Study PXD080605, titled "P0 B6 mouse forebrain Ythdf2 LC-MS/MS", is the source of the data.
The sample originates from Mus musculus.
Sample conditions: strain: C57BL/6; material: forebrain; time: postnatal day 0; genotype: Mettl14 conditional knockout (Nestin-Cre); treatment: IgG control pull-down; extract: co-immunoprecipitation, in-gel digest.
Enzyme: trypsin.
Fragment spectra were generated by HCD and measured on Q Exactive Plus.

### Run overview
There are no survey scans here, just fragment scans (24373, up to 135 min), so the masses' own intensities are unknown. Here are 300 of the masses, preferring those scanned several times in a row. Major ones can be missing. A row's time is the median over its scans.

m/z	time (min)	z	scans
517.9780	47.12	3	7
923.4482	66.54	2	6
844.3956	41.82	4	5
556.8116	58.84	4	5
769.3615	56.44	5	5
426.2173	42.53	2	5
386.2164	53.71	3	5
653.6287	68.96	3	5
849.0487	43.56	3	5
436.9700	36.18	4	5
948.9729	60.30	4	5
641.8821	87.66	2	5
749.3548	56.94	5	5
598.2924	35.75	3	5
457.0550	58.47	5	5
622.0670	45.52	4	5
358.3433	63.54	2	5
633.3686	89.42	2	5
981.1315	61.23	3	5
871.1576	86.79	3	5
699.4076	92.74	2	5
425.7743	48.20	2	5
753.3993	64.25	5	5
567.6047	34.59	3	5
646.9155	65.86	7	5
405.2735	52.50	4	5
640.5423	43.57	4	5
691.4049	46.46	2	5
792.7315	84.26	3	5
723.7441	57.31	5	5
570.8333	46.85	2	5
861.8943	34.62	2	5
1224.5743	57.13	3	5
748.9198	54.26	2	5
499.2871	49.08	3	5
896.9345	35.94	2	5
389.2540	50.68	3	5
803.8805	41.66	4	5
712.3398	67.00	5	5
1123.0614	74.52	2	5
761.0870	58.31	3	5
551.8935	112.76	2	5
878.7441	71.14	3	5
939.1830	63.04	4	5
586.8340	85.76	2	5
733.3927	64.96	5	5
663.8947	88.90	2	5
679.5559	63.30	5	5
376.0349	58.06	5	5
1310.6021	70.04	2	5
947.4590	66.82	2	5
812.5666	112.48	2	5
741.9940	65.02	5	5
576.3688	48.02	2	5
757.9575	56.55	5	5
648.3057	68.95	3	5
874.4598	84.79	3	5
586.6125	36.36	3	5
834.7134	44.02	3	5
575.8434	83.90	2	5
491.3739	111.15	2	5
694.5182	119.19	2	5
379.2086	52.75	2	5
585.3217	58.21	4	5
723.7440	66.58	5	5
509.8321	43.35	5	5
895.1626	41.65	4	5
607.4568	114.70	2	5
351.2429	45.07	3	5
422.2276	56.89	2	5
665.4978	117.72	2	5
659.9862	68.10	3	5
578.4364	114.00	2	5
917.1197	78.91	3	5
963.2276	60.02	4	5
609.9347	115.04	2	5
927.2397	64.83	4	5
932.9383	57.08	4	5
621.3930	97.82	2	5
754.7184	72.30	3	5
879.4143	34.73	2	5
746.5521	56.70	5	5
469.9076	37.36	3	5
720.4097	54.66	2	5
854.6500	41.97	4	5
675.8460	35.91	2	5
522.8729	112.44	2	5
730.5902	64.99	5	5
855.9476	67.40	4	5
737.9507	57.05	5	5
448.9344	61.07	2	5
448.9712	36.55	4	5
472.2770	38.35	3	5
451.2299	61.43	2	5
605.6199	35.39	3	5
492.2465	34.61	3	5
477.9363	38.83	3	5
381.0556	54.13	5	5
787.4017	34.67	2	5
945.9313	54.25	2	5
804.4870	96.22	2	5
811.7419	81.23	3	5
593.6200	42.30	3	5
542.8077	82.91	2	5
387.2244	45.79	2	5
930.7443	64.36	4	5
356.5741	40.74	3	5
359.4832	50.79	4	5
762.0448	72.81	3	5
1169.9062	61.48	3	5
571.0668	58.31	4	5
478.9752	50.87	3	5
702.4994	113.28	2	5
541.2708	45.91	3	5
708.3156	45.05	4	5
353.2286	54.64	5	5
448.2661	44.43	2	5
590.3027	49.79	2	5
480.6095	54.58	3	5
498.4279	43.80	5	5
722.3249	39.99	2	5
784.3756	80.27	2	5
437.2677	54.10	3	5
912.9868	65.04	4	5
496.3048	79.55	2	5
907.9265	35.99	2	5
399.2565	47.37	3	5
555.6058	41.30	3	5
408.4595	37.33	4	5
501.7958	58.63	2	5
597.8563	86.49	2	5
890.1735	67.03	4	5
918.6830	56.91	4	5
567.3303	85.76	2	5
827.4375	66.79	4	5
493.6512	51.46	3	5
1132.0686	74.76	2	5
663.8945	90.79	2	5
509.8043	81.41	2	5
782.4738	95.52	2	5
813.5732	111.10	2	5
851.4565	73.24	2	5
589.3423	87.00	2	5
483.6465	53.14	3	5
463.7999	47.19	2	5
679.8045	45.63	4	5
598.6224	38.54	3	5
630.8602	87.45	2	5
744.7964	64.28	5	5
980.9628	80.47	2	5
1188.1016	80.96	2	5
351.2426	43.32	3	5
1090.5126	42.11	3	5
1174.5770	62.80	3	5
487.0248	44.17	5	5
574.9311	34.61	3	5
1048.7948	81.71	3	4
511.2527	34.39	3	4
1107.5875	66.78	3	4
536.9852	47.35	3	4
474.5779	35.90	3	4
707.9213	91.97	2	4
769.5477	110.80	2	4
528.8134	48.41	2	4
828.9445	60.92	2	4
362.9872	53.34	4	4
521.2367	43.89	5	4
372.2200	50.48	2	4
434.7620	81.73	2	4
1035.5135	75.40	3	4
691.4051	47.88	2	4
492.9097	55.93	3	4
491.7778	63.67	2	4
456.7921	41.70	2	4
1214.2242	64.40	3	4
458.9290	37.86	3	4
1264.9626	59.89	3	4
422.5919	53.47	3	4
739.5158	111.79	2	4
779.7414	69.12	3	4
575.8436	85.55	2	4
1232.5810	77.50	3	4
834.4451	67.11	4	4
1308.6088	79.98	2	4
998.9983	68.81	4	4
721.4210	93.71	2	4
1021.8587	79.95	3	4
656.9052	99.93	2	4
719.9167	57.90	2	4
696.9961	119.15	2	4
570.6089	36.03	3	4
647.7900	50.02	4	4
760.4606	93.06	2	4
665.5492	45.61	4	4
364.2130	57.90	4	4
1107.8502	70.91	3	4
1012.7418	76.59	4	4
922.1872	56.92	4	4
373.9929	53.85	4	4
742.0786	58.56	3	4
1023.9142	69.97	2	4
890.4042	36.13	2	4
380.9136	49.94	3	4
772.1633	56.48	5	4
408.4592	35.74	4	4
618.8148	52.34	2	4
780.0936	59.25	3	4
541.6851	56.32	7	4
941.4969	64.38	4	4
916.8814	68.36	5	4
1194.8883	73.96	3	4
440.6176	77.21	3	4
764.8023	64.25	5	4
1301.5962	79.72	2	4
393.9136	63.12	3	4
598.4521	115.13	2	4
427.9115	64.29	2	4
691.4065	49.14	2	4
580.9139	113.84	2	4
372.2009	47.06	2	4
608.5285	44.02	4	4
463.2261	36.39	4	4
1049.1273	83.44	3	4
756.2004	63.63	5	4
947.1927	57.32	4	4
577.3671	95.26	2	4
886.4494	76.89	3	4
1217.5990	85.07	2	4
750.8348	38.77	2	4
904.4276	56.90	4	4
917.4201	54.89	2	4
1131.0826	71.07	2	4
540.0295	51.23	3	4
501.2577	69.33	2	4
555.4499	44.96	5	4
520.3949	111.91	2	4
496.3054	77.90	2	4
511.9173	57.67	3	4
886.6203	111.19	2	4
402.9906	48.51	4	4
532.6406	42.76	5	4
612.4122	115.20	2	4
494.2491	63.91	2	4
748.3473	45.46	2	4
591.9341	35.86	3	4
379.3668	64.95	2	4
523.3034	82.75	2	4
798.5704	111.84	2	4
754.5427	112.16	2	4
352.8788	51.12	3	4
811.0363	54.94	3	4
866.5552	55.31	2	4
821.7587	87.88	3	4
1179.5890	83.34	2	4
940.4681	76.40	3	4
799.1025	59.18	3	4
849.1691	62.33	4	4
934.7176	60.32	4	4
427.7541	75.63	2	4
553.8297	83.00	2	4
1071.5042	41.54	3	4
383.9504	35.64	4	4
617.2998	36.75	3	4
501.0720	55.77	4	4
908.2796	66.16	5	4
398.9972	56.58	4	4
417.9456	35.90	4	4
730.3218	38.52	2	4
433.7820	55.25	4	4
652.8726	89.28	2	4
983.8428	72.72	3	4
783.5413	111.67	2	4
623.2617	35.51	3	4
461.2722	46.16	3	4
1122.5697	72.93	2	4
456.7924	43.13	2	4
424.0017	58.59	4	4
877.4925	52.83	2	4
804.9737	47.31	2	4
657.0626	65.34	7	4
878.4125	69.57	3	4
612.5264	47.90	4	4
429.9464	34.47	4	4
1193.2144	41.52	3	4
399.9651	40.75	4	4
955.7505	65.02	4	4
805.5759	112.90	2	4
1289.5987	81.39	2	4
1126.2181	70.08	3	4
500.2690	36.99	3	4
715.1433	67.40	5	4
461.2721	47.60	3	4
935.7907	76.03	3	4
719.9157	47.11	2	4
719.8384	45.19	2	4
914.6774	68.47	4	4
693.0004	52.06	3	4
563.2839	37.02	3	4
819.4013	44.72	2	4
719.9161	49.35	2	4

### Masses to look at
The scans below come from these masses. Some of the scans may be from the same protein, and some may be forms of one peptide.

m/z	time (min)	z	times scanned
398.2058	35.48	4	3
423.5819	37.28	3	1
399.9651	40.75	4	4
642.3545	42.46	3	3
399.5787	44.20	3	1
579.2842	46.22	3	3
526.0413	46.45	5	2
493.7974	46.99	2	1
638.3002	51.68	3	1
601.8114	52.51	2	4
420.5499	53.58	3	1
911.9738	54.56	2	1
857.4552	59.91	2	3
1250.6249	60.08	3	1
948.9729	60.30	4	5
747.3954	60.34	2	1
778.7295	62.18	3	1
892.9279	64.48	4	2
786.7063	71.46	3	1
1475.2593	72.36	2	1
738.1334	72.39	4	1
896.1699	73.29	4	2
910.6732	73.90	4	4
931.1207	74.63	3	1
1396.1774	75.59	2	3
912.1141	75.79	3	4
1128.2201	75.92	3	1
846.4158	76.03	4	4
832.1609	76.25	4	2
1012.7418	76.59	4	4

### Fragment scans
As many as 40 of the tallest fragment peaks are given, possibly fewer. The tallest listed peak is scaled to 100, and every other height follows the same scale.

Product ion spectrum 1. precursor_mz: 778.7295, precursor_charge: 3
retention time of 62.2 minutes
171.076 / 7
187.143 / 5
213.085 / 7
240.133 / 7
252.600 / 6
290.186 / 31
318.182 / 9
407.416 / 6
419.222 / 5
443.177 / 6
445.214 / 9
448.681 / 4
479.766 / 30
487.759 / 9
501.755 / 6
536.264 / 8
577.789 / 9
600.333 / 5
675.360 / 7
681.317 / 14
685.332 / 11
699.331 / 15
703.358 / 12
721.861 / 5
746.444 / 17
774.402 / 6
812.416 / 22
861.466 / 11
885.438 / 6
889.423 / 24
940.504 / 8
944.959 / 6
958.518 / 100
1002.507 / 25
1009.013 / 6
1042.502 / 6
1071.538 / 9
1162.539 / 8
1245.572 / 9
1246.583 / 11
Interpreted peaks:
y6: 746.444
y7: 861.466
y8: 958.518
y8 2+: 479.766
y17 2+: 1009.013
b2: 318.182
b5: 703.358
b6: 774.402
b7: 889.423
b7 2+: 445.214
b8: 1002.507
b8 2+: 501.755
b9: 1162.539
y8-H2O: 940.504
b10-H2O: 1245.572
a2: 290.186
a5: 675.360
int PD: 213.085
int PDTE: 443.177
int PDTEKQ: 699.331
b10-H2O 13C: 1246.583
Ranked matches:
1. (+57.02)-LFTFHADIC(+57.02)TLPDTEKQIK (0.65)
2. none of these (0.35)
Protein: Albumin (ALB, P02769, Bos taurus), a common contaminant, if the peptide is right

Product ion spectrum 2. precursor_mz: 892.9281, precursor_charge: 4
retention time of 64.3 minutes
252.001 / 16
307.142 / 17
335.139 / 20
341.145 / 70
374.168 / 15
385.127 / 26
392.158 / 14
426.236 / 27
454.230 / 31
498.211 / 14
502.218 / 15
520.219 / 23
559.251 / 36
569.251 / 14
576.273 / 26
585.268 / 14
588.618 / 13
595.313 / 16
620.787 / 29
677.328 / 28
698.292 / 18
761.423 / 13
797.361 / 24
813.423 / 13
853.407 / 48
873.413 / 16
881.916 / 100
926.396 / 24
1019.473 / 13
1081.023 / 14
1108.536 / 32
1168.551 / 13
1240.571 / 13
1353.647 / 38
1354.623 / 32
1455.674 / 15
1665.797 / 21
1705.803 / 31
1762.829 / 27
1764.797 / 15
Interpreted peaks:
y2: 307.142
y9: 1168.551
y14: 1665.797
y15: 1762.829
y15 2+: 881.916
y19 2+: 1108.536
b3: 385.127
b4: 498.211
b5: 569.251
b6: 698.292
b7: 797.361
b8: 926.396
b10 2+: 585.268
b11: 1240.571
b11 2+: 620.787
b12: 1353.647
b12 2+: 677.328
y6-NH3 2+: 374.168
y15-NH3 2+: 873.413
int PEN: 341.145
int IPEN: 454.230
int PPLTAD: 595.313
Ranked matches:
1. SHC(+57.02)IAEVEKDAIPENLPPLTADFAE(+57.02)DKDVC(+57.02)K (0.10)
2. SHC(+57.02)IAEVEKDAIPENLPPLTADFAED(+57.02)KDVC(+57.02)K (0.05)
3. SHC(+57.02)IAEVEKDAIPENLPPLTADFAEDKD(+57.02)VC(+57.02)K (0.05)
4. SHC(+57.02)IAEVEKDAIPENLPPLTAD(+57.02)FAEDKDVC(+57.02)K (0.05)
5. none of these (0.75)
Protein: Albumin (ALB, P02769, Bos taurus), a common contaminant, if the peptide is right

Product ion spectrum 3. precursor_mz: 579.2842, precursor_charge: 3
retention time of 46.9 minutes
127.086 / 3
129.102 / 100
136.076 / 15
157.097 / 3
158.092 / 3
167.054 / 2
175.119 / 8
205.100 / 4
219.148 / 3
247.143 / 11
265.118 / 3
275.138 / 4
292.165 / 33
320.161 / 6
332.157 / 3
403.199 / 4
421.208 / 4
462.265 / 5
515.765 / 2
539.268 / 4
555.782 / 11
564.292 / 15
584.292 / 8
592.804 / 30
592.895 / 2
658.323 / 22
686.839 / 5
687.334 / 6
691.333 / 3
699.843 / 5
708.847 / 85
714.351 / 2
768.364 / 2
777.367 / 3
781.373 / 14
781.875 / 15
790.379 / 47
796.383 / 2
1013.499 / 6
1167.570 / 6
Interpreted peaks: no ion series assigned
Ranked matches: not identified

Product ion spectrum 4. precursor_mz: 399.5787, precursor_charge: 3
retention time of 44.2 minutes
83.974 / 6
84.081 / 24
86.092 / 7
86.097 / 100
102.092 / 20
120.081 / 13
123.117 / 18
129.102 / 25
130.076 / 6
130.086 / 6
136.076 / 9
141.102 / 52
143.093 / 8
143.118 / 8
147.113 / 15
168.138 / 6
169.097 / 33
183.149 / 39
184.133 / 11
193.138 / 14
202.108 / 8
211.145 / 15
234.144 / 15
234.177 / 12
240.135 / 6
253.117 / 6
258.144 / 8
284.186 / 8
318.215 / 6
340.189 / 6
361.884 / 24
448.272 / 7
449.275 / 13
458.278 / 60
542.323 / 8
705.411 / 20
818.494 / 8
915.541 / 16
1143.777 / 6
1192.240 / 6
Interpreted peaks:
y1: 147.113
y2: 234.144
y4: 448.272
y6: 705.411
y7: 818.494
y8: 915.541
y8 2+: 458.278
y10 2+: 542.323
y10 3+: 361.884
b2: 211.145
y1-H2O: 129.102
y1-NH3: 130.086
y8-H2O 2+: 449.275
a2: 183.149
int PA-CO: 141.102
int PA: 169.097
int EK-H2O: 240.135
int EK: 258.144
int PIE: 340.189
immonium K-NH3: 84.081
immonium L/I: 86.097
Ranked matches:
1. LPAPIEKTISK (0.99)

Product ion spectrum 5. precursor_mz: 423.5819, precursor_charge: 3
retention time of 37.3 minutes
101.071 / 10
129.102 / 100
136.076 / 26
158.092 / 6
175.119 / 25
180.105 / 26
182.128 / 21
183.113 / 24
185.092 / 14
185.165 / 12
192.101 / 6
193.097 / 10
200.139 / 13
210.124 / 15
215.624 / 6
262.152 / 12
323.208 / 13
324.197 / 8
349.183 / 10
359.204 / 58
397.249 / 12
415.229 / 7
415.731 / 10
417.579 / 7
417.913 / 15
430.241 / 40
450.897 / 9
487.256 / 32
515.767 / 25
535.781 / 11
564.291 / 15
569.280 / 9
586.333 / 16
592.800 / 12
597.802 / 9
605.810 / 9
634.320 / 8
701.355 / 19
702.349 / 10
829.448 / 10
Interpreted peaks:
y1: 175.119
y4: 586.333
y5: 701.355
y6: 829.448
y6 2+: 415.229
y1-NH3: 158.092
precursor-H2O 3+: 417.579
Ranked matches:
1. TPLKKDE(+57.02)KPR (0.25)
2. TPLKKDEK(+57.02)PR (0.10)
3. none of these (0.65)
Protein: Microtubule-associated protein 1B (Map1b, P14873), if the peptide is right

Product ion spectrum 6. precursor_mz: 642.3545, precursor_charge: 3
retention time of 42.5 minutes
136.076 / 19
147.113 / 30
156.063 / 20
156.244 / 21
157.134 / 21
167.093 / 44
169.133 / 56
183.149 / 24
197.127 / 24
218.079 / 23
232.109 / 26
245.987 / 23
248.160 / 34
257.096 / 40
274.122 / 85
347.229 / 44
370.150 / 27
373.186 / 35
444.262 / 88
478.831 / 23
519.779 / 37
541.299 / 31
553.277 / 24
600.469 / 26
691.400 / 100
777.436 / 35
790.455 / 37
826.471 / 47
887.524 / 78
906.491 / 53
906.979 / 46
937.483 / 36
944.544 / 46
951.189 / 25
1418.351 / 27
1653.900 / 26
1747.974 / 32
Interpreted peaks:
y1: 147.113
y2: 248.160
y3: 347.229
y6: 691.400
y7: 790.455
y8: 887.524
y8 2+: 444.262
y14 2+: 826.471
y15 2+: 906.491
b2: 274.122
b3: 373.186
b7: 937.483
b8 2+: 519.779
int PV-CO: 169.133
int PV: 197.127
int PVSEK: 541.299
int H(+57.02)EKT: 553.277
Ranked matches:
1. LC(+57.02)VLH(+57.02)EKTPVSEKVTK (0.35)
2. LC(+57.02)VLHE(+57.02)KTPVSEKVTK (0.25)
3. LC(+57.02)VLHEK(+57.02)TPVSEKVTK (0.10)
4. none of these (0.30)
Protein: Albumin (ALB, P02769, Bos taurus), a common contaminant, if the peptide is right

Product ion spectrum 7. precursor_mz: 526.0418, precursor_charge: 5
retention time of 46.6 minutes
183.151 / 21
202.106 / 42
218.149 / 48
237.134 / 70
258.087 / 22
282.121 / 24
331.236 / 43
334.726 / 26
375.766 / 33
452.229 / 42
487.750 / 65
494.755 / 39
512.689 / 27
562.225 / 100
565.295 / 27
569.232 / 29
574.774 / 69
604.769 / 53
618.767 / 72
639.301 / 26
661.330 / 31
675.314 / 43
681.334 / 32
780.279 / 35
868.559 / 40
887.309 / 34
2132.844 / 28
Interpreted peaks: no ion series assigned
Ranked matches: no peptide assigned

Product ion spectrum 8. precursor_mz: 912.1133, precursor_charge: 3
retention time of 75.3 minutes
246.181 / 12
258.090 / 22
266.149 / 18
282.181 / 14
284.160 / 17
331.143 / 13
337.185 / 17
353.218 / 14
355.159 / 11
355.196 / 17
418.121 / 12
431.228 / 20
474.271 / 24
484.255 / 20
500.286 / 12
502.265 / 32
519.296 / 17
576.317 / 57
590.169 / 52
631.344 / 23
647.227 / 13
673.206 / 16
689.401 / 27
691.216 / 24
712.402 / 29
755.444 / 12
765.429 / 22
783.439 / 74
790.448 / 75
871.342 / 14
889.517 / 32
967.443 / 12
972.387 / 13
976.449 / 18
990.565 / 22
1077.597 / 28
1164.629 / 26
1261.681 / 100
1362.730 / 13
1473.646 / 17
Interpreted peaks:
y2: 246.181
y4: 519.296
y5: 576.317
y6: 689.401
y7: 790.448
y8: 889.517
y9: 990.565
y10: 1077.597
y11: 1164.629
y12: 1261.681
y12 2+: 631.344
y13: 1362.730
y18 2+: 976.449
b4: 355.196
b5: 502.265
b7: 712.402
b8: 783.439
b14: 1473.646
y18-H2O 2+: 967.443
b4-H2O: 337.185
b5-H2O: 484.255
b8-H2O: 765.429
a5: 474.271
a8: 755.444
int PC(+57.02): 258.090
int PSV-H2O: 266.149
int PLA: 282.181
int PSV: 284.160
int LGC(+57.02): 331.143
int PC(+57.02)C(+57.02): 418.121
int PSVF: 431.228
int PC(+57.02)C(+57.02)GD: 590.169
int PC(+57.02)C(+57.02)GDT: 691.216
Ranked matches:
1. APSVFPLAPC(+57.02)C(+57.02)GDTPSSTVTLGC(+57.02)LVK (0.99)

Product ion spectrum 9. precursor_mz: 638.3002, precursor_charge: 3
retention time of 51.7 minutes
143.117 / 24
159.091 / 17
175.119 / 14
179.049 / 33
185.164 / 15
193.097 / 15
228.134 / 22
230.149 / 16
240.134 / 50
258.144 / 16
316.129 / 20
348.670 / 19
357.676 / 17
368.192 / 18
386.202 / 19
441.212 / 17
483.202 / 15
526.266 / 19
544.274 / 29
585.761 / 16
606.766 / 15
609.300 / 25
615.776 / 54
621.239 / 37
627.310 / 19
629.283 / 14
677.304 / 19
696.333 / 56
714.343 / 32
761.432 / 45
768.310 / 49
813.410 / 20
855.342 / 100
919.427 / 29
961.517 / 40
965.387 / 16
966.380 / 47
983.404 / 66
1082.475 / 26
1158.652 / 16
Interpreted peaks:
y1: 179.049
y5: 621.239
y6: 768.310
y7: 855.342
y8: 983.404
y9: 1082.475
b2: 258.144
b3: 386.202
b5: 544.274
y8-H2O: 965.387
y8-NH3: 966.380
y8-H2O 2+: 483.202
b2-H2O: 240.134
b3-H2O: 368.192
b5-H2O: 526.266
b6-H2O: 627.310
b7-H2O: 714.343
b8-H2O: 813.410
a2: 230.149
int VQ: 228.134
Ranked matches:
1. (+57.02)-VTQGTTSVVQSFNRGDC(+57.02) (0.75)
2. none of these (0.25)

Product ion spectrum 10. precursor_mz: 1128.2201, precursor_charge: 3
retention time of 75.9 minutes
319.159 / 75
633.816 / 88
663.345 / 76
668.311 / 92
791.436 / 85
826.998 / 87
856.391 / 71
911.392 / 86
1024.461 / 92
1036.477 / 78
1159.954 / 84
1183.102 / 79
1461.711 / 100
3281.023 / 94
Interpreted peaks:
y2: 319.159
y4: 668.311
y6: 911.392
y7: 1024.461
y9 2+: 633.816
b6: 663.345
b7: 791.436
Ranked matches:
1. LASYLDKVQALEEANNDLENKIQDWYD(+57.02)K (0.35)
2. none of these (0.65)
Protein: Keratin, type I cytoskeletal 9 (KRT9, P35527, Homo sapiens) (or a close relative), a common contaminant, if the peptide is right

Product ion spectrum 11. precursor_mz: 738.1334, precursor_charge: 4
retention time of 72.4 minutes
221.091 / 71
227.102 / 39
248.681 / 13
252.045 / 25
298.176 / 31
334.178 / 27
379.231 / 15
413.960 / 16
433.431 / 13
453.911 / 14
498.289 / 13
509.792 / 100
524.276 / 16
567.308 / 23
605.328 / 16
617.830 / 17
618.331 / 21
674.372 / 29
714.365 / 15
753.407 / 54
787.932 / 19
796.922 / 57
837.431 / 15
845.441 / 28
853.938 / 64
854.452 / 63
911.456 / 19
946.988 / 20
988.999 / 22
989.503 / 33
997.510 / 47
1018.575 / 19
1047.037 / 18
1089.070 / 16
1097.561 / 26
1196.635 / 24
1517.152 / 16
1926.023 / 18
Interpreted peaks:
y9: 1018.575
y9 2+: 509.792
y10 2+: 567.308
y11 2+: 617.830
y12 2+: 674.372
y14 2+: 753.407
y15 2+: 796.922
y16 2+: 853.938
y17 2+: 946.988
y18 2+: 997.510
y19 2+: 1047.037
y20 2+: 1097.561
b2: 221.091
b3: 334.178
y16-NH3 2+: 845.441
y18-NH3 2+: 988.999
int PE: 227.102
int PVT: 298.176
int PVTVT: 498.289
y11 2+ 13C: 618.331
y18-NH3 2+ 13C: 989.503
Ranked matches:
1. GYLPEPVTVTWNSGTLTN(+0.98)GVRTFPSVR (0.99)

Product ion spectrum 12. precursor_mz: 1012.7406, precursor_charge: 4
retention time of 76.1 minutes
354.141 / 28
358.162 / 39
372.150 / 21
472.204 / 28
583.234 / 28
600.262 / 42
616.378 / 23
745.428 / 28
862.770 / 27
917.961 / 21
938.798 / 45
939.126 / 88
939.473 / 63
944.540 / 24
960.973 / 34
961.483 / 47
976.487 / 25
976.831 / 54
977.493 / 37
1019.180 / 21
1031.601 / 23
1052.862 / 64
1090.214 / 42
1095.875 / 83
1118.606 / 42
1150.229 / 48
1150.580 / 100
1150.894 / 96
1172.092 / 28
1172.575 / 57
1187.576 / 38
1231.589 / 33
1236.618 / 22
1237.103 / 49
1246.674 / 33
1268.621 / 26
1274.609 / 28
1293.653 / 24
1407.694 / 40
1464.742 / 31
Interpreted peaks:
y5: 616.378
y6: 745.428
y8: 944.540
y10: 1118.606
y11: 1246.674
y18 2+: 960.973
y21 2+: 1172.092
y25 2+: 1407.694
y25 3+: 938.798
y26 3+: 976.487
y27 3+: 1019.180
y28 3+: 1052.862
y29 3+: 1095.875
y30 3+: 1150.229
b3: 358.162
b4: 472.204
b5: 600.262
b5-NH3: 583.234
int ENQ-H2O: 354.141
int ENQ: 372.150
y25 3+ 13C: 939.126
y18 2+ 13C: 961.483
Ranked matches:
1. DIENQYETQITQIEH(+57.02)EVSSSGQEVQSSAKEVTQLR (0.30)
2. DIENQYETQITQIEHE(+57.02)VSSSGQEVQSSAKEVTQLR (0.20)
3. DIENQYETQITQIE(+57.02)HEVSSSGQEVQSSAKEVTQLR (0.10)
4. none of these (0.40)
Protein: Keratin, type I cytoskeletal 9 (KRT9, P35527, Homo sapiens) (or a close relative), a common contaminant, if the peptide is right

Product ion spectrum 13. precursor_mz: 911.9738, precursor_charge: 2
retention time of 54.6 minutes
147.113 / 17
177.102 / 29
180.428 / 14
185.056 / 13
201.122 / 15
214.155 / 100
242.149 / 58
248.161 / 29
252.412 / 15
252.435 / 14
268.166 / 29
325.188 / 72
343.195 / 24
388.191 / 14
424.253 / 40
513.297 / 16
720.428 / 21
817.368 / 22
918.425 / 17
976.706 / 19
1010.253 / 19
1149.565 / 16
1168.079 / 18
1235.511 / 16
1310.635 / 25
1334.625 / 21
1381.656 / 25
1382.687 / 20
Interpreted peaks:
y1: 147.113
y2: 248.161
y6: 720.428
y11: 1310.635
y12: 1381.656
b2: 242.149
b3: 343.195
b5: 513.297
b3-H2O: 325.188
b4-H2O: 424.253
a2: 214.155
int TV: 201.122
Ranked matches:
1. (+57.02)-AITVASQTNC(+57.02)PLYVTK (0.40)
2. none of these (0.60)
Protein: Dihydropyrimidinase-related protein 3 (Dpysl3, Q62188), if the peptide is right

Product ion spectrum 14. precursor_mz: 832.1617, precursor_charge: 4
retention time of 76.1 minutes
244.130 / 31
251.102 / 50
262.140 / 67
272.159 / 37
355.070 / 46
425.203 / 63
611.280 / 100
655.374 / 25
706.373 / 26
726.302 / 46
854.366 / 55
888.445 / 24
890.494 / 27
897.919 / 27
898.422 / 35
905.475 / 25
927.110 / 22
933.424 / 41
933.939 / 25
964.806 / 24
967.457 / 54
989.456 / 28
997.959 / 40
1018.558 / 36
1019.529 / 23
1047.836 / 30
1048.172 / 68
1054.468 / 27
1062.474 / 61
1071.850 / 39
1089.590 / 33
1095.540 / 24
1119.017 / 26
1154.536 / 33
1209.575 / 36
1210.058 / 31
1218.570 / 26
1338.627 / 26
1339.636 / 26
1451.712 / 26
Interpreted peaks:
y2: 262.140
y3: 425.203
y4: 611.280
y5: 726.302
y6: 854.366
y7: 967.457
y8: 1095.540
y9: 1209.575
y10: 1338.627
y11: 1451.712
y14 2+: 897.919
y15 2+: 933.424
y16 2+: 997.959
y17 2+: 1062.474
y18 2+: 1119.017
y19 2+: 1154.536
y20 2+: 1218.570
y22 3+: 888.445
y26 3+: 1047.836
b3: 272.159
b8: 890.494
b9: 1018.558
b10: 1089.590
y2-H2O: 244.130
y16-NH3 2+: 989.456
y20-NH3 2+: 1210.058
int SY: 251.102
y14 2+ 13C: 898.422
y26 3+ 13C: 1048.172
y10 13C: 1339.636
Ranked matches:
1. LASYLDKVQALEEANNDLENKIQDWYDK (0.99)
Protein: Keratin, type I cytoskeletal 9 (KRT9, P35527, Homo sapiens) (or a close relative), a common contaminant

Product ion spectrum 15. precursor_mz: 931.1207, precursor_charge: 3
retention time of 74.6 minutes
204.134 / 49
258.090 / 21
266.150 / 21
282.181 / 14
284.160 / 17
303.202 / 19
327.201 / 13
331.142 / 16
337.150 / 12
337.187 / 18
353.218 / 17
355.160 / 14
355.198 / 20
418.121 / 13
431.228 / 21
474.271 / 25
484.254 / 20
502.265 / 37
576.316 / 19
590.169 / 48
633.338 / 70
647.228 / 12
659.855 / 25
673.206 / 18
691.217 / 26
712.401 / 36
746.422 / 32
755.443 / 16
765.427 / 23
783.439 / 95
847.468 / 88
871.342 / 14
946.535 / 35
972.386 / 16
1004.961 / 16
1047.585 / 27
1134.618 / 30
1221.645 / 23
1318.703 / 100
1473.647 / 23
Interpreted peaks: no ion series assigned
Ranked matches: unknown

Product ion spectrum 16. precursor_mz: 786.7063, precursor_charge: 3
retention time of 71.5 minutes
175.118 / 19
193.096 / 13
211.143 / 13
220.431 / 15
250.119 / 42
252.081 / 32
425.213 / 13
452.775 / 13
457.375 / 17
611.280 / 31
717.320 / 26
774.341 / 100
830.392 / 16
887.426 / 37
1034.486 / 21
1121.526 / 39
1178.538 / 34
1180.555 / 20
Interpreted peaks:
y1: 175.118
y3: 425.213
y4: 611.280
y5: 774.341
y6: 887.426
y7: 1034.486
y8: 1121.526
y9: 1178.538
b10: 1180.555
b6-NH3: 717.320
a2: 250.119
Ranked matches:
1. NYQEAKDAFLGSFLYE(+57.02)YSR (0.40)
2. none of these (0.60)
Protein: Albumin (ALB, P02769, Bos taurus), a common contaminant, if the peptide is right

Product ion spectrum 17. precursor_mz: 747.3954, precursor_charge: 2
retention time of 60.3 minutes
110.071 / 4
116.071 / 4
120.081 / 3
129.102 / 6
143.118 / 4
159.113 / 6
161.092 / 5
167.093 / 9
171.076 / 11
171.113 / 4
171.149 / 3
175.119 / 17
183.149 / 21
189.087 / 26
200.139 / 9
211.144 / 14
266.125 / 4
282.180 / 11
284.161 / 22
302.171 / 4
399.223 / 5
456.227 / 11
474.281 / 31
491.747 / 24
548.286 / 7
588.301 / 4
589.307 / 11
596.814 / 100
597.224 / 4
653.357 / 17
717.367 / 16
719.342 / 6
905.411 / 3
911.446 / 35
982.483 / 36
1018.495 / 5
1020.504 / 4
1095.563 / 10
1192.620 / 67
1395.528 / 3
Interpreted peaks:
y1: 175.119
y7: 982.483
y7 2+: 491.747
y8: 1095.563
y8 2+: 548.286
y9: 1192.620
y9 2+: 596.814
y10 2+: 653.357
b2: 189.087
b3: 302.171
b4: 399.223
y9-NH3 2+: 588.301
b2-H2O: 171.076
b3-H2O: 284.161
a2: 161.092
int IP-CO: 183.149
int KA: 200.139
int IP: 211.144
Ranked matches:
1. TSIPIKAIC(+57.02)D(+57.02)YR (0.20)
2. TSIPIK(+57.02)AIC(+57.02)DYR (0.15)
3. none of these (0.65)
Protein: Dystonin (Dst, Q91ZU6), if the peptide is right

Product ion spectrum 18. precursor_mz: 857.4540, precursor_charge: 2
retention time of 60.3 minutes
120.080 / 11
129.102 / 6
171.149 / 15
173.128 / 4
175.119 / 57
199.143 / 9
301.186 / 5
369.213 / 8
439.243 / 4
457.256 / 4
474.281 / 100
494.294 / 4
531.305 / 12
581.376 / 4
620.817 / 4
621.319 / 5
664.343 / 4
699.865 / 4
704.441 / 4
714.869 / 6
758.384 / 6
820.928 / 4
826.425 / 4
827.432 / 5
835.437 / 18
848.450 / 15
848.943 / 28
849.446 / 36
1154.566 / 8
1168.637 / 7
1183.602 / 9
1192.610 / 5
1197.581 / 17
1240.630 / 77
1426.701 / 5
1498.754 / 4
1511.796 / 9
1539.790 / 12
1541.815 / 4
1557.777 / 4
Interpreted peaks: no ion series assigned
Ranked matches: unknown

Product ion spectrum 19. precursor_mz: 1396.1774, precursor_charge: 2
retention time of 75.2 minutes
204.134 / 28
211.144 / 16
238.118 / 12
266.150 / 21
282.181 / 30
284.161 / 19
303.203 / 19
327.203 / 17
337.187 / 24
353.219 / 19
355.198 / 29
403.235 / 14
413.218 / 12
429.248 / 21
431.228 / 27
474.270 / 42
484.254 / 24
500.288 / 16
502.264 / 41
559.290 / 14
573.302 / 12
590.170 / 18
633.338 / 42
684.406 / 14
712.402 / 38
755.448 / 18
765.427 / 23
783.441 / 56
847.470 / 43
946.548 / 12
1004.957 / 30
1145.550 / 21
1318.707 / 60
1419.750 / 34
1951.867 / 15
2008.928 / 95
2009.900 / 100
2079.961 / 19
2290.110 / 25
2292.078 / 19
Interpreted peaks: no ion series assigned
Ranked matches: none found

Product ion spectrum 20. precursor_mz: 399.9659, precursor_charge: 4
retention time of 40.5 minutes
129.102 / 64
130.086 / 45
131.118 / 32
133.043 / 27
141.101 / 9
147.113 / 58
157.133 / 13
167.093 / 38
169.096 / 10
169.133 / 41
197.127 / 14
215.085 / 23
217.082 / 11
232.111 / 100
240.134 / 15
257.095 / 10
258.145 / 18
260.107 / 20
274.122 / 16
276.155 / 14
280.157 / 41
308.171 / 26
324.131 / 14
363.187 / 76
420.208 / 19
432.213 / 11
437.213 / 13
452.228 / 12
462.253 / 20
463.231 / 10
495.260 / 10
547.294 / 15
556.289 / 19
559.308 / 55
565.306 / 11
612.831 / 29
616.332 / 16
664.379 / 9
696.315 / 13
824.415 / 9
Interpreted peaks:
y1: 147.113
y2: 276.155
y3: 363.187
y4: 462.253
y5: 559.308
y5 2+: 280.157
y9 2+: 556.289
y10 2+: 612.831
y12 3+: 495.260
b2: 274.122
y1-H2O: 129.102
y1-NH3: 130.086
y2-H2O: 258.145
int PV-CO: 169.133
int PV: 197.127
int SE: 217.082
int C(+57.02)V-CO: 232.111
int C(+57.02)V: 260.107
int LH(+57.02): 308.171
int H(+57.02)E: 324.131
int LH(+57.02)E: 437.213
int H(+57.02)EK: 452.228
int LH(+57.02)EK: 565.306
immonium C(cam): 133.043
Ranked matches:
1. LC(+57.02)VLH(+57.02)EKTPVSEK (0.35)
2. LC(+57.02)VLHE(+57.02)KTPVSEK (0.25)
3. LC(+57.02)VLHEK(+57.02)TPVSEK (0.10)
4. none of these (0.30)
Protein: Albumin (ALB, P02769, Bos taurus), a common contaminant, if the peptide is right

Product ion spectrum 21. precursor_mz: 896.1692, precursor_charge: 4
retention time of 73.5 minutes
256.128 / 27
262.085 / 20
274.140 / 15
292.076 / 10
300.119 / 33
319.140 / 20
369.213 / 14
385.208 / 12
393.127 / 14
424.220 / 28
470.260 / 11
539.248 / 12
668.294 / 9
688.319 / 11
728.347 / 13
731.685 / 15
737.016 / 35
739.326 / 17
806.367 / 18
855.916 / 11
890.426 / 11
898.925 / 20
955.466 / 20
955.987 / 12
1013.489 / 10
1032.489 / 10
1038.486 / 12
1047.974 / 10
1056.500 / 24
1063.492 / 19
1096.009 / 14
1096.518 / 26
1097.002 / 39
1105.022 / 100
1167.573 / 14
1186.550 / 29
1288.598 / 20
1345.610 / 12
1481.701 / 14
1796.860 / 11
Interpreted peaks:
y3: 424.220
y4: 539.248
y5: 668.294
y6: 739.326
y9: 1038.486
y12: 1481.701
y15: 1796.860
y15 2+: 898.925
y16 2+: 955.466
y18 2+: 1056.500
y19 2+: 1105.022
y19 3+: 737.016
y20 2+: 1186.550
y22 2+: 1288.598
y23 2+: 1345.610
b3: 274.140
b10: 1063.492
y15-NH3 2+: 890.426
y18-NH3 2+: 1047.974
y19-H2O 2+: 1096.009
y19-NH3 2+: 1096.518
b3-H2O: 256.128
b4-H2O: 369.213
b5-H2O: 470.260
int TC(+57.02): 262.085
int C(+57.02)M: 292.076
int PSD: 300.119
int NGF: 319.140
int TC(+57.02)M: 393.127
Ranked matches:
1. SVSLTC(+57.02)MINGFYPSDISVEWEKNGKAEDNYK (0.99)

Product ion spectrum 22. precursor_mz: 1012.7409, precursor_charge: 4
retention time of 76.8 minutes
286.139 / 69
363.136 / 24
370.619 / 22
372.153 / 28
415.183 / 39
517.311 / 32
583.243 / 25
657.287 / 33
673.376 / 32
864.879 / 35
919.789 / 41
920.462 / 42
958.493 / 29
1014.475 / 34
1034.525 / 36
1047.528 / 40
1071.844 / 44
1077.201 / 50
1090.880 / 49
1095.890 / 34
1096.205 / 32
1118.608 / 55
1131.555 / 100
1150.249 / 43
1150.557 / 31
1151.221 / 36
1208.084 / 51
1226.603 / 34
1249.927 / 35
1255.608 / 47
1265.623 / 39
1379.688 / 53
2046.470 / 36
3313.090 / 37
Interpreted peaks:
y4: 517.311
y10: 1118.608
y12 2+: 673.376
y22 2+: 1208.084
y25 3+: 919.789
b2: 286.139
b3: 415.183
b5: 657.287
y23-H2O 2+: 1255.608
int ENQ: 372.153
Ranked matches:
1. (+57.02)-DIENQYETQITQIEHEVSSSGQEVQSSAKEVTQLR (0.30)
2. D(+57.02)IENQYETQITQIEHEVSSSGQEVQSSAKEVTQLR (0.05)
3. none of these (0.65)
Protein: Keratin, type I cytoskeletal 9 (KRT9, P35527, Homo sapiens) (or a close relative), a common contaminant, if the peptide is right

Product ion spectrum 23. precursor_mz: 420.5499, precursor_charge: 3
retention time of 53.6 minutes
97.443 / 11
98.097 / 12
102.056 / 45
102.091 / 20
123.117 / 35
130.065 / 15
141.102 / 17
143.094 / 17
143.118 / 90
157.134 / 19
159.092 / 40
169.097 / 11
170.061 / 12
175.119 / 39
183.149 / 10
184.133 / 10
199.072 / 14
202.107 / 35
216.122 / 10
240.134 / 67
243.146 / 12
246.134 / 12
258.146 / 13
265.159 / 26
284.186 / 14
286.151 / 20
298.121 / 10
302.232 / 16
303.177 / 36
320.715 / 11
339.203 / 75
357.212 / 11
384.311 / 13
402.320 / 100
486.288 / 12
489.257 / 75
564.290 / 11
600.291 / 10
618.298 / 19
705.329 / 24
Interpreted peaks:
y1: 175.119
y2: 303.177
y3: 489.257
y4: 618.298
y5: 705.329
b2: 258.146
b3: 357.212
y2-NH3: 286.151
y4-H2O: 600.291
b2-H2O: 240.134
b3-H2O: 339.203
a1: 143.118
immonium E: 102.056
immonium W: 159.092
Ranked matches:
1. (+57.02)-LSVPTSEWQR (0.70)
2. none of these (0.30)

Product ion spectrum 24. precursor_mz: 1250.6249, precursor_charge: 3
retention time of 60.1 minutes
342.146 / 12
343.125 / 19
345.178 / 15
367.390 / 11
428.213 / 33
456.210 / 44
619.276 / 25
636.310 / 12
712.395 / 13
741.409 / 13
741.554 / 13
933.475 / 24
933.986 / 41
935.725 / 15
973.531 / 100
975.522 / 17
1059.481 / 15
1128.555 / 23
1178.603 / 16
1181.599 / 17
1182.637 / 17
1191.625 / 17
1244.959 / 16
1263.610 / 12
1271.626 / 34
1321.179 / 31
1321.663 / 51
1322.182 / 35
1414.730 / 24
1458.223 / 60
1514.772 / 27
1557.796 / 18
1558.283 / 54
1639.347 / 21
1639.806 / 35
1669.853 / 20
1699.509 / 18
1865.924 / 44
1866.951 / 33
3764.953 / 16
Interpreted peaks:
y9: 973.531
y17: 1865.924
y17 2+: 933.475
y22 2+: 1178.603
y24 2+: 1271.626
y25 2+: 1321.179
y30 2+: 1557.796
y31 2+: 1639.347
b6: 636.310
b17: 1669.853
b4-H2O: 342.146
b4-NH3: 343.125
b5-NH3: 456.210
b6-NH3: 619.276
b19-H2O: 1866.951
b30-H2O 2+: 1514.772
precursor-NH3 3+: 1244.959
int SSGL: 345.178
Ranked matches:
1. QSSGLYSLSSVVSVTSSSQPVTC(+71.04)NVAHPATNTKVDK (0.35)
2. none of these (0.65)

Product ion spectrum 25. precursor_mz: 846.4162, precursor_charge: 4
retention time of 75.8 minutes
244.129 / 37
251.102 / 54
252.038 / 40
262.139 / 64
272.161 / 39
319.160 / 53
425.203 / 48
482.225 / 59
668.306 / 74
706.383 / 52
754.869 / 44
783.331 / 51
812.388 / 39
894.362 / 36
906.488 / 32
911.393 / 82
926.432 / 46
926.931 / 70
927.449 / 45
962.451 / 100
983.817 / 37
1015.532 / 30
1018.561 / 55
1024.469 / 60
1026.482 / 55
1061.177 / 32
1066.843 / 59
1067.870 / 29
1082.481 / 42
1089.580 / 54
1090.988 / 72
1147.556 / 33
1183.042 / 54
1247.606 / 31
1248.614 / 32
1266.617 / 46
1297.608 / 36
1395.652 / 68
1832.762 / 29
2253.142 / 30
Compared with scan 14, the neutral mass is about 57.02 Da heavier. Recurring here: scan 14's b3, b9 and b10. Shifted by that mass: that scan's y2 to 319.160, y3 to 482.225, y4 to 668.306, y5 to 783.331, y6 to 911.393.
Interpreted peaks:
y2: 319.160
y3: 482.225
y4: 668.306
y5: 783.331
y6: 911.393
y7: 1024.469
y9: 1266.617
y10: 1395.652
y11 2+: 754.869
y12 2+: 812.388
y14 2+: 926.432
y16 2+: 1026.482
y17 2+: 1090.988
y19 2+: 1183.042
y26 3+: 1066.843
b3: 272.161
b9: 1018.561
b10: 1089.580
y6-NH3: 894.362
y9-H2O: 1248.614
y17-NH3 2+: 1082.481
int DK: 244.129
int SY: 251.102
y14 2+ 13C: 926.931
Ranked matches:
1. LASYLDKVQALEEANNDLENKIQDWYD(+57.02)K (0.65)
2. none of these (0.35)
Protein: Keratin, type I cytoskeletal 9 (KRT9, P35527, Homo sapiens) (or a close relative), a common contaminant, if the peptide is right

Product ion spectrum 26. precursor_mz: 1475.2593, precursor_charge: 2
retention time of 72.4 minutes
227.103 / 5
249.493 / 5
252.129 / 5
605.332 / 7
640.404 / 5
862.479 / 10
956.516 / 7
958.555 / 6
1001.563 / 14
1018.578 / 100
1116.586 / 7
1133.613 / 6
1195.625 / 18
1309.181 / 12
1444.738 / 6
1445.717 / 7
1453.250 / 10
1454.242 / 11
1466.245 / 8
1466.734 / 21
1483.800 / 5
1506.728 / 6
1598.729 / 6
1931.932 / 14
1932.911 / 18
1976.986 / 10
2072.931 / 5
Interpreted peaks:
y5: 605.332
y7: 862.479
y9: 1018.578
y10: 1133.613
y22 2+: 1195.625
b9: 956.516
b13: 1444.738
b18: 1931.932
y9-NH3: 1001.563
y10-NH3: 1116.586
y18-NH3: 1976.986
precursor-H2O 2+: 1466.245
precursor-NH3 2+: 1466.734
int PE: 227.103
Ranked matches:
1. GYLPEPVTVTWNSGTLTN(+0.98)GVRTFPSVR (0.90)

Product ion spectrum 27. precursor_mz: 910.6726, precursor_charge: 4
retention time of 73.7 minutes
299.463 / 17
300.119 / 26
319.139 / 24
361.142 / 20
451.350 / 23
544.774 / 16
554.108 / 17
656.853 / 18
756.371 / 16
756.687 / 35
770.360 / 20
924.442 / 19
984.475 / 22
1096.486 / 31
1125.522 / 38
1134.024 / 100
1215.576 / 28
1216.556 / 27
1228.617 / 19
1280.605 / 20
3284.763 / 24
Interpreted peaks:
y9: 1096.486
y12 2+: 770.360
y16 2+: 984.475
y19 2+: 1134.024
y20 2+: 1215.576
y19-NH3 2+: 1125.522
int PSD: 300.119
int NGF: 319.139
Ranked matches:
1. SVSLTC(+57.02)MINGFYPSDISVEWEKNGK(+58.01)AEDNYK (0.20)
2. SVSLTC(+57.02)MINGFYPSDISVEWEK(+58.01)NGKAEDNYK (0.15)
3. none of these (0.65)

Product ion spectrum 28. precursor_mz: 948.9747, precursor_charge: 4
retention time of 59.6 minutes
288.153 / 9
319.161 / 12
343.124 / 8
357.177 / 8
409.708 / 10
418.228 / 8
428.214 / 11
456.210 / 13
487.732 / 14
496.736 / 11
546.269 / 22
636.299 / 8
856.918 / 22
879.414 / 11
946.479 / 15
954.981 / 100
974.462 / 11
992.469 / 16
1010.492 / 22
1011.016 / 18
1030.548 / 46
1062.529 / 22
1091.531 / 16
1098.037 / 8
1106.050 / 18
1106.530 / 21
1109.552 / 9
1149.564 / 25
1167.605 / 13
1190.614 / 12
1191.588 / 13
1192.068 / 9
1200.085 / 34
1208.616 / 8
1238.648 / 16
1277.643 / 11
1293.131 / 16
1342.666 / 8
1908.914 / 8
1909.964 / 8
Interpreted peaks:
y2: 319.161
y3: 418.228
y7 3+: 288.153
y9: 1030.548
y10: 1167.605
y11: 1238.648
y15 2+: 856.918
y17 2+: 954.981
y19 2+: 1062.529
y20 2+: 1106.050
y21 2+: 1149.564
y22 2+: 1200.085
y24 2+: 1293.131
y25 2+: 1342.666
b6: 636.299
b10: 1010.492
b11: 1109.552
b12: 1208.616
y17-NH3 2+: 946.479
b4-NH3: 343.124
b5-NH3: 456.210
b10-H2O: 992.469
b11-H2O: 1091.531
b12-H2O: 1190.614
b12-NH3: 1191.588
b13-H2O: 1277.643
Ranked matches:
1. QSSGLYSLSSVVSVTSSSQPVTC(+57.02)NVAHPATNTKVD(+57.02)K (0.35)
2. none of these (0.65)

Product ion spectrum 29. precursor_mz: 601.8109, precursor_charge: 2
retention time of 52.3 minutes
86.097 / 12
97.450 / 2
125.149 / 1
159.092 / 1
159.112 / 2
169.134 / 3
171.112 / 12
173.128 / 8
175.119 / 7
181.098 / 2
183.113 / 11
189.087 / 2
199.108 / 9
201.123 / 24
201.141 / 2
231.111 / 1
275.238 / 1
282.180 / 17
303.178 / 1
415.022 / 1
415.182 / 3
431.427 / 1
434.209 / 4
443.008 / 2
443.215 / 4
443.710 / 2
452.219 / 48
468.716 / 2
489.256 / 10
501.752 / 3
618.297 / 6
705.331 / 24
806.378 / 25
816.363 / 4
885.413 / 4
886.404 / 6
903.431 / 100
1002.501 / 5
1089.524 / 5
Interpreted peaks:
y1: 175.119
y2: 303.178
y3: 489.256
y4: 618.297
y5: 705.331
y6: 806.378
y7: 903.431
y7 2+: 452.219
y8: 1002.501
y8 2+: 501.752
y9: 1089.524
b2: 201.123
y7-H2O: 885.413
y7-NH3: 886.404
y7-H2O 2+: 443.215
y7-NH3 2+: 443.710
b2-H2O: 183.113
b3-H2O: 282.180
a2: 173.128
int PT-CO: 171.112
int PT-H2O: 181.098
int TS: 189.087
int PT: 199.108
int PTSE: 415.182
immonium L/I: 86.097
immonium W: 159.092
Ranked matches:
1. LSVPTSEWQR (0.99)

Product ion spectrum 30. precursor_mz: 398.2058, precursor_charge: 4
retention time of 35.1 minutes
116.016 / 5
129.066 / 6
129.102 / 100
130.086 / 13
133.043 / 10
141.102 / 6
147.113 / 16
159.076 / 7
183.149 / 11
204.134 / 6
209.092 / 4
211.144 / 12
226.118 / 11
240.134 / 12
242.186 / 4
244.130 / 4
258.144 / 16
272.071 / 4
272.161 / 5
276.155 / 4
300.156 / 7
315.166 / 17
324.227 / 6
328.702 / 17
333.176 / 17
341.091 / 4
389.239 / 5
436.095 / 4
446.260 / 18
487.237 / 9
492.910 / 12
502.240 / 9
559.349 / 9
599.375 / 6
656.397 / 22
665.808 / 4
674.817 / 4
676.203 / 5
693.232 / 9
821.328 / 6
Interpreted peaks:
y1: 147.113
y2: 333.176
y3: 446.260
y4: 559.349
y5: 656.397
y5 2+: 328.702
y10 2+: 674.817
y11 3+: 492.910
b2: 242.186
y1-H2O: 129.102
y1-NH3: 130.086
y2-H2O: 315.166
y10-H2O 2+: 665.808
int PLL: 324.227
int C(+57.02)C(+57.02)D: 436.095
immonium C(cam): 133.043
Ranked matches:
1. LKEC(+57.02)C(+57.02)DKPLLE(+57.02)K (0.70)
2. none of these (0.30)
Protein: Albumin (ALB, P02769, Bos taurus), a common contaminant, if the peptide is right

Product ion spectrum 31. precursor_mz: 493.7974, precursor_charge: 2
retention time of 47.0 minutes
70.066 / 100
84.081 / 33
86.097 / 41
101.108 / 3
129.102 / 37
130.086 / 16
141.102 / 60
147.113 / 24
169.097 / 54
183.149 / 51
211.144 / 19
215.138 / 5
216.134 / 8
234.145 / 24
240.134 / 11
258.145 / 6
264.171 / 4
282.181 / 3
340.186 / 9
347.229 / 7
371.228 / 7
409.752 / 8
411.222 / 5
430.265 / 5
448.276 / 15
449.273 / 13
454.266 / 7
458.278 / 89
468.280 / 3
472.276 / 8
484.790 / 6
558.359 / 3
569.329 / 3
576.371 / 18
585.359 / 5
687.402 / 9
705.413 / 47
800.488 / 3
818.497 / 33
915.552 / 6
Against scan 4, the neutral mass is about 210.13 Da lighter. Shared peaks include that scan's y1, y2, y4, y6, y7, y8 and y8 2+.
Interpreted peaks:
y1: 147.113
y2: 234.145
y3: 347.229
y4: 448.276
y5: 576.371
y6: 705.413
y7: 818.497
y7 2+: 409.752
y8: 915.552
y8 2+: 458.278
b2: 169.097
b3: 282.181
b4: 411.222
y1-H2O: 129.102
y1-NH3: 130.086
y2-H2O: 216.134
y4-H2O: 430.265
y5-H2O: 558.359
y6-H2O: 687.402
y7-H2O: 800.488
y8-H2O 2+: 449.273
b3-H2O: 264.171
a2: 141.102
precursor-H2O 2+: 484.790
int PI-CO: 183.149
int PI: 211.144
int TI: 215.138
int EK-H2O: 240.134
int EK: 258.145
int PIE: 340.186
int IEK: 371.228
int PIEK: 468.280
int IEKT: 472.276
int PIEKT: 569.329
immonium P: 70.066
immonium K-NH3: 84.081
immonium L/I: 86.097
immonium K: 101.108
Ranked matches:
1. APIEKTISK (0.99)

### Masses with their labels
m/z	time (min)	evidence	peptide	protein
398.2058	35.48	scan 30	LKEC(+57.02)C(+57.02)DKPLLE(+57.02)K (uncertain)	ALB of Bos taurus, a contaminant, if the peptide is right
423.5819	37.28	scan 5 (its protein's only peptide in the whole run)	TPLKKDE(+57.02)KPR (only a guess)	Map1b, if the peptide is right (rests on one peptide)
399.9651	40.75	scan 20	LC(+57.02)VLH(+57.02)EKTPVSEK (only a guess)	ALB of Bos taurus, a contaminant, if the peptide is right
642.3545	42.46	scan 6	LC(+57.02)VLH(+57.02)EKTPVSEKVTK (only a guess)	ALB of Bos taurus, a contaminant, if the peptide is right
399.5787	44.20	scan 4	LPAPIEKTISK	-
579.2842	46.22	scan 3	unknown	-
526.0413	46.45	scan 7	unknown	-
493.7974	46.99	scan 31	APIEKTISK	-
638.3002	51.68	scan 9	(+57.02)-VTQGTTSVVQSFNRGDC(+57.02) (uncertain)	-
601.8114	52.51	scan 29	LSVPTSEWQR	-
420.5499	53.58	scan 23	(+57.02)-LSVPTSEWQR (uncertain)	-
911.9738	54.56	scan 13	(+57.02)-AITVASQTNC(+57.02)PLYVTK (only a guess)	Dpysl3, if the peptide is right
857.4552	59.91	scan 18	unknown	-
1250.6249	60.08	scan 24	QSSGLYSLSSVVSVTSSSQPVTC(+71.04)NVAHPATNTKVDK (only a guess)	-
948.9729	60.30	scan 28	QSSGLYSLSSVVSVTSSSQPVTC(+57.02)NVAHPATNTKVD(+57.02)K (only a guess)	-
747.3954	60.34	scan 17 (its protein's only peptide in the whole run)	TSIPIKAIC(+57.02)D(+57.02)YR (only a guess)	Dst, if the peptide is right (rests on one peptide)
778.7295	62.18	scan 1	(+57.02)-LFTFHADIC(+57.02)TLPDTEKQIK (uncertain)	ALB of Bos taurus, a contaminant, if the peptide is right
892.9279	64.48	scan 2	SHC(+57.02)IAEVEKDAIPENLPPLTADFAE(+57.02)DKDVC(+57.02)K (only a guess)	ALB of Bos taurus, a contaminant, if the peptide is right
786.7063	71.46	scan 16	NYQEAKDAFLGSFLYE(+57.02)YSR (only a guess)	ALB of Bos taurus, a contaminant, if the peptide is right
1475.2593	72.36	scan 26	GYLPEPVTVTWNSGTLTN(+0.98)GVRTFPSVR	-
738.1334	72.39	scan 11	GYLPEPVTVTWNSGTLTN(+0.98)GVRTFPSVR	-
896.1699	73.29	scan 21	SVSLTC(+57.02)MINGFYPSDISVEWEKNGKAEDNYK	-
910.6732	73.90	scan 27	SVSLTC(+57.02)MINGFYPSDISVEWEKNGK(+58.01)AEDNYK (only a guess)	-
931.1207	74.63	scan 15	unknown	-
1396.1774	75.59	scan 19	unknown	-
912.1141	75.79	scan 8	APSVFPLAPC(+57.02)C(+57.02)GDTPSSTVTLGC(+57.02)LVK	-
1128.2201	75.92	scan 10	LASYLDKVQALEEANNDLENKIQDWYD(+57.02)K (only a guess)	KRT9 of Homo sapiens (or a close relative), a contaminant, if the peptide is right
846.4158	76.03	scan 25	LASYLDKVQALEEANNDLENKIQDWYD(+57.02)K (uncertain)	KRT9 of Homo sapiens (or a close relative), a contaminant, if the peptide is right
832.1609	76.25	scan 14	LASYLDKVQALEEANNDLENKIQDWYDK	KRT9 of Homo sapiens (or a close relative), a contaminant
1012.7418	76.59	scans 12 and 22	(+57.02)-DIENQYETQITQIEHEVSSSGQEVQSSAKEVTQLR (only a guess)	KRT9 of Homo sapiens (or a close relative), a contaminant, if the peptide is right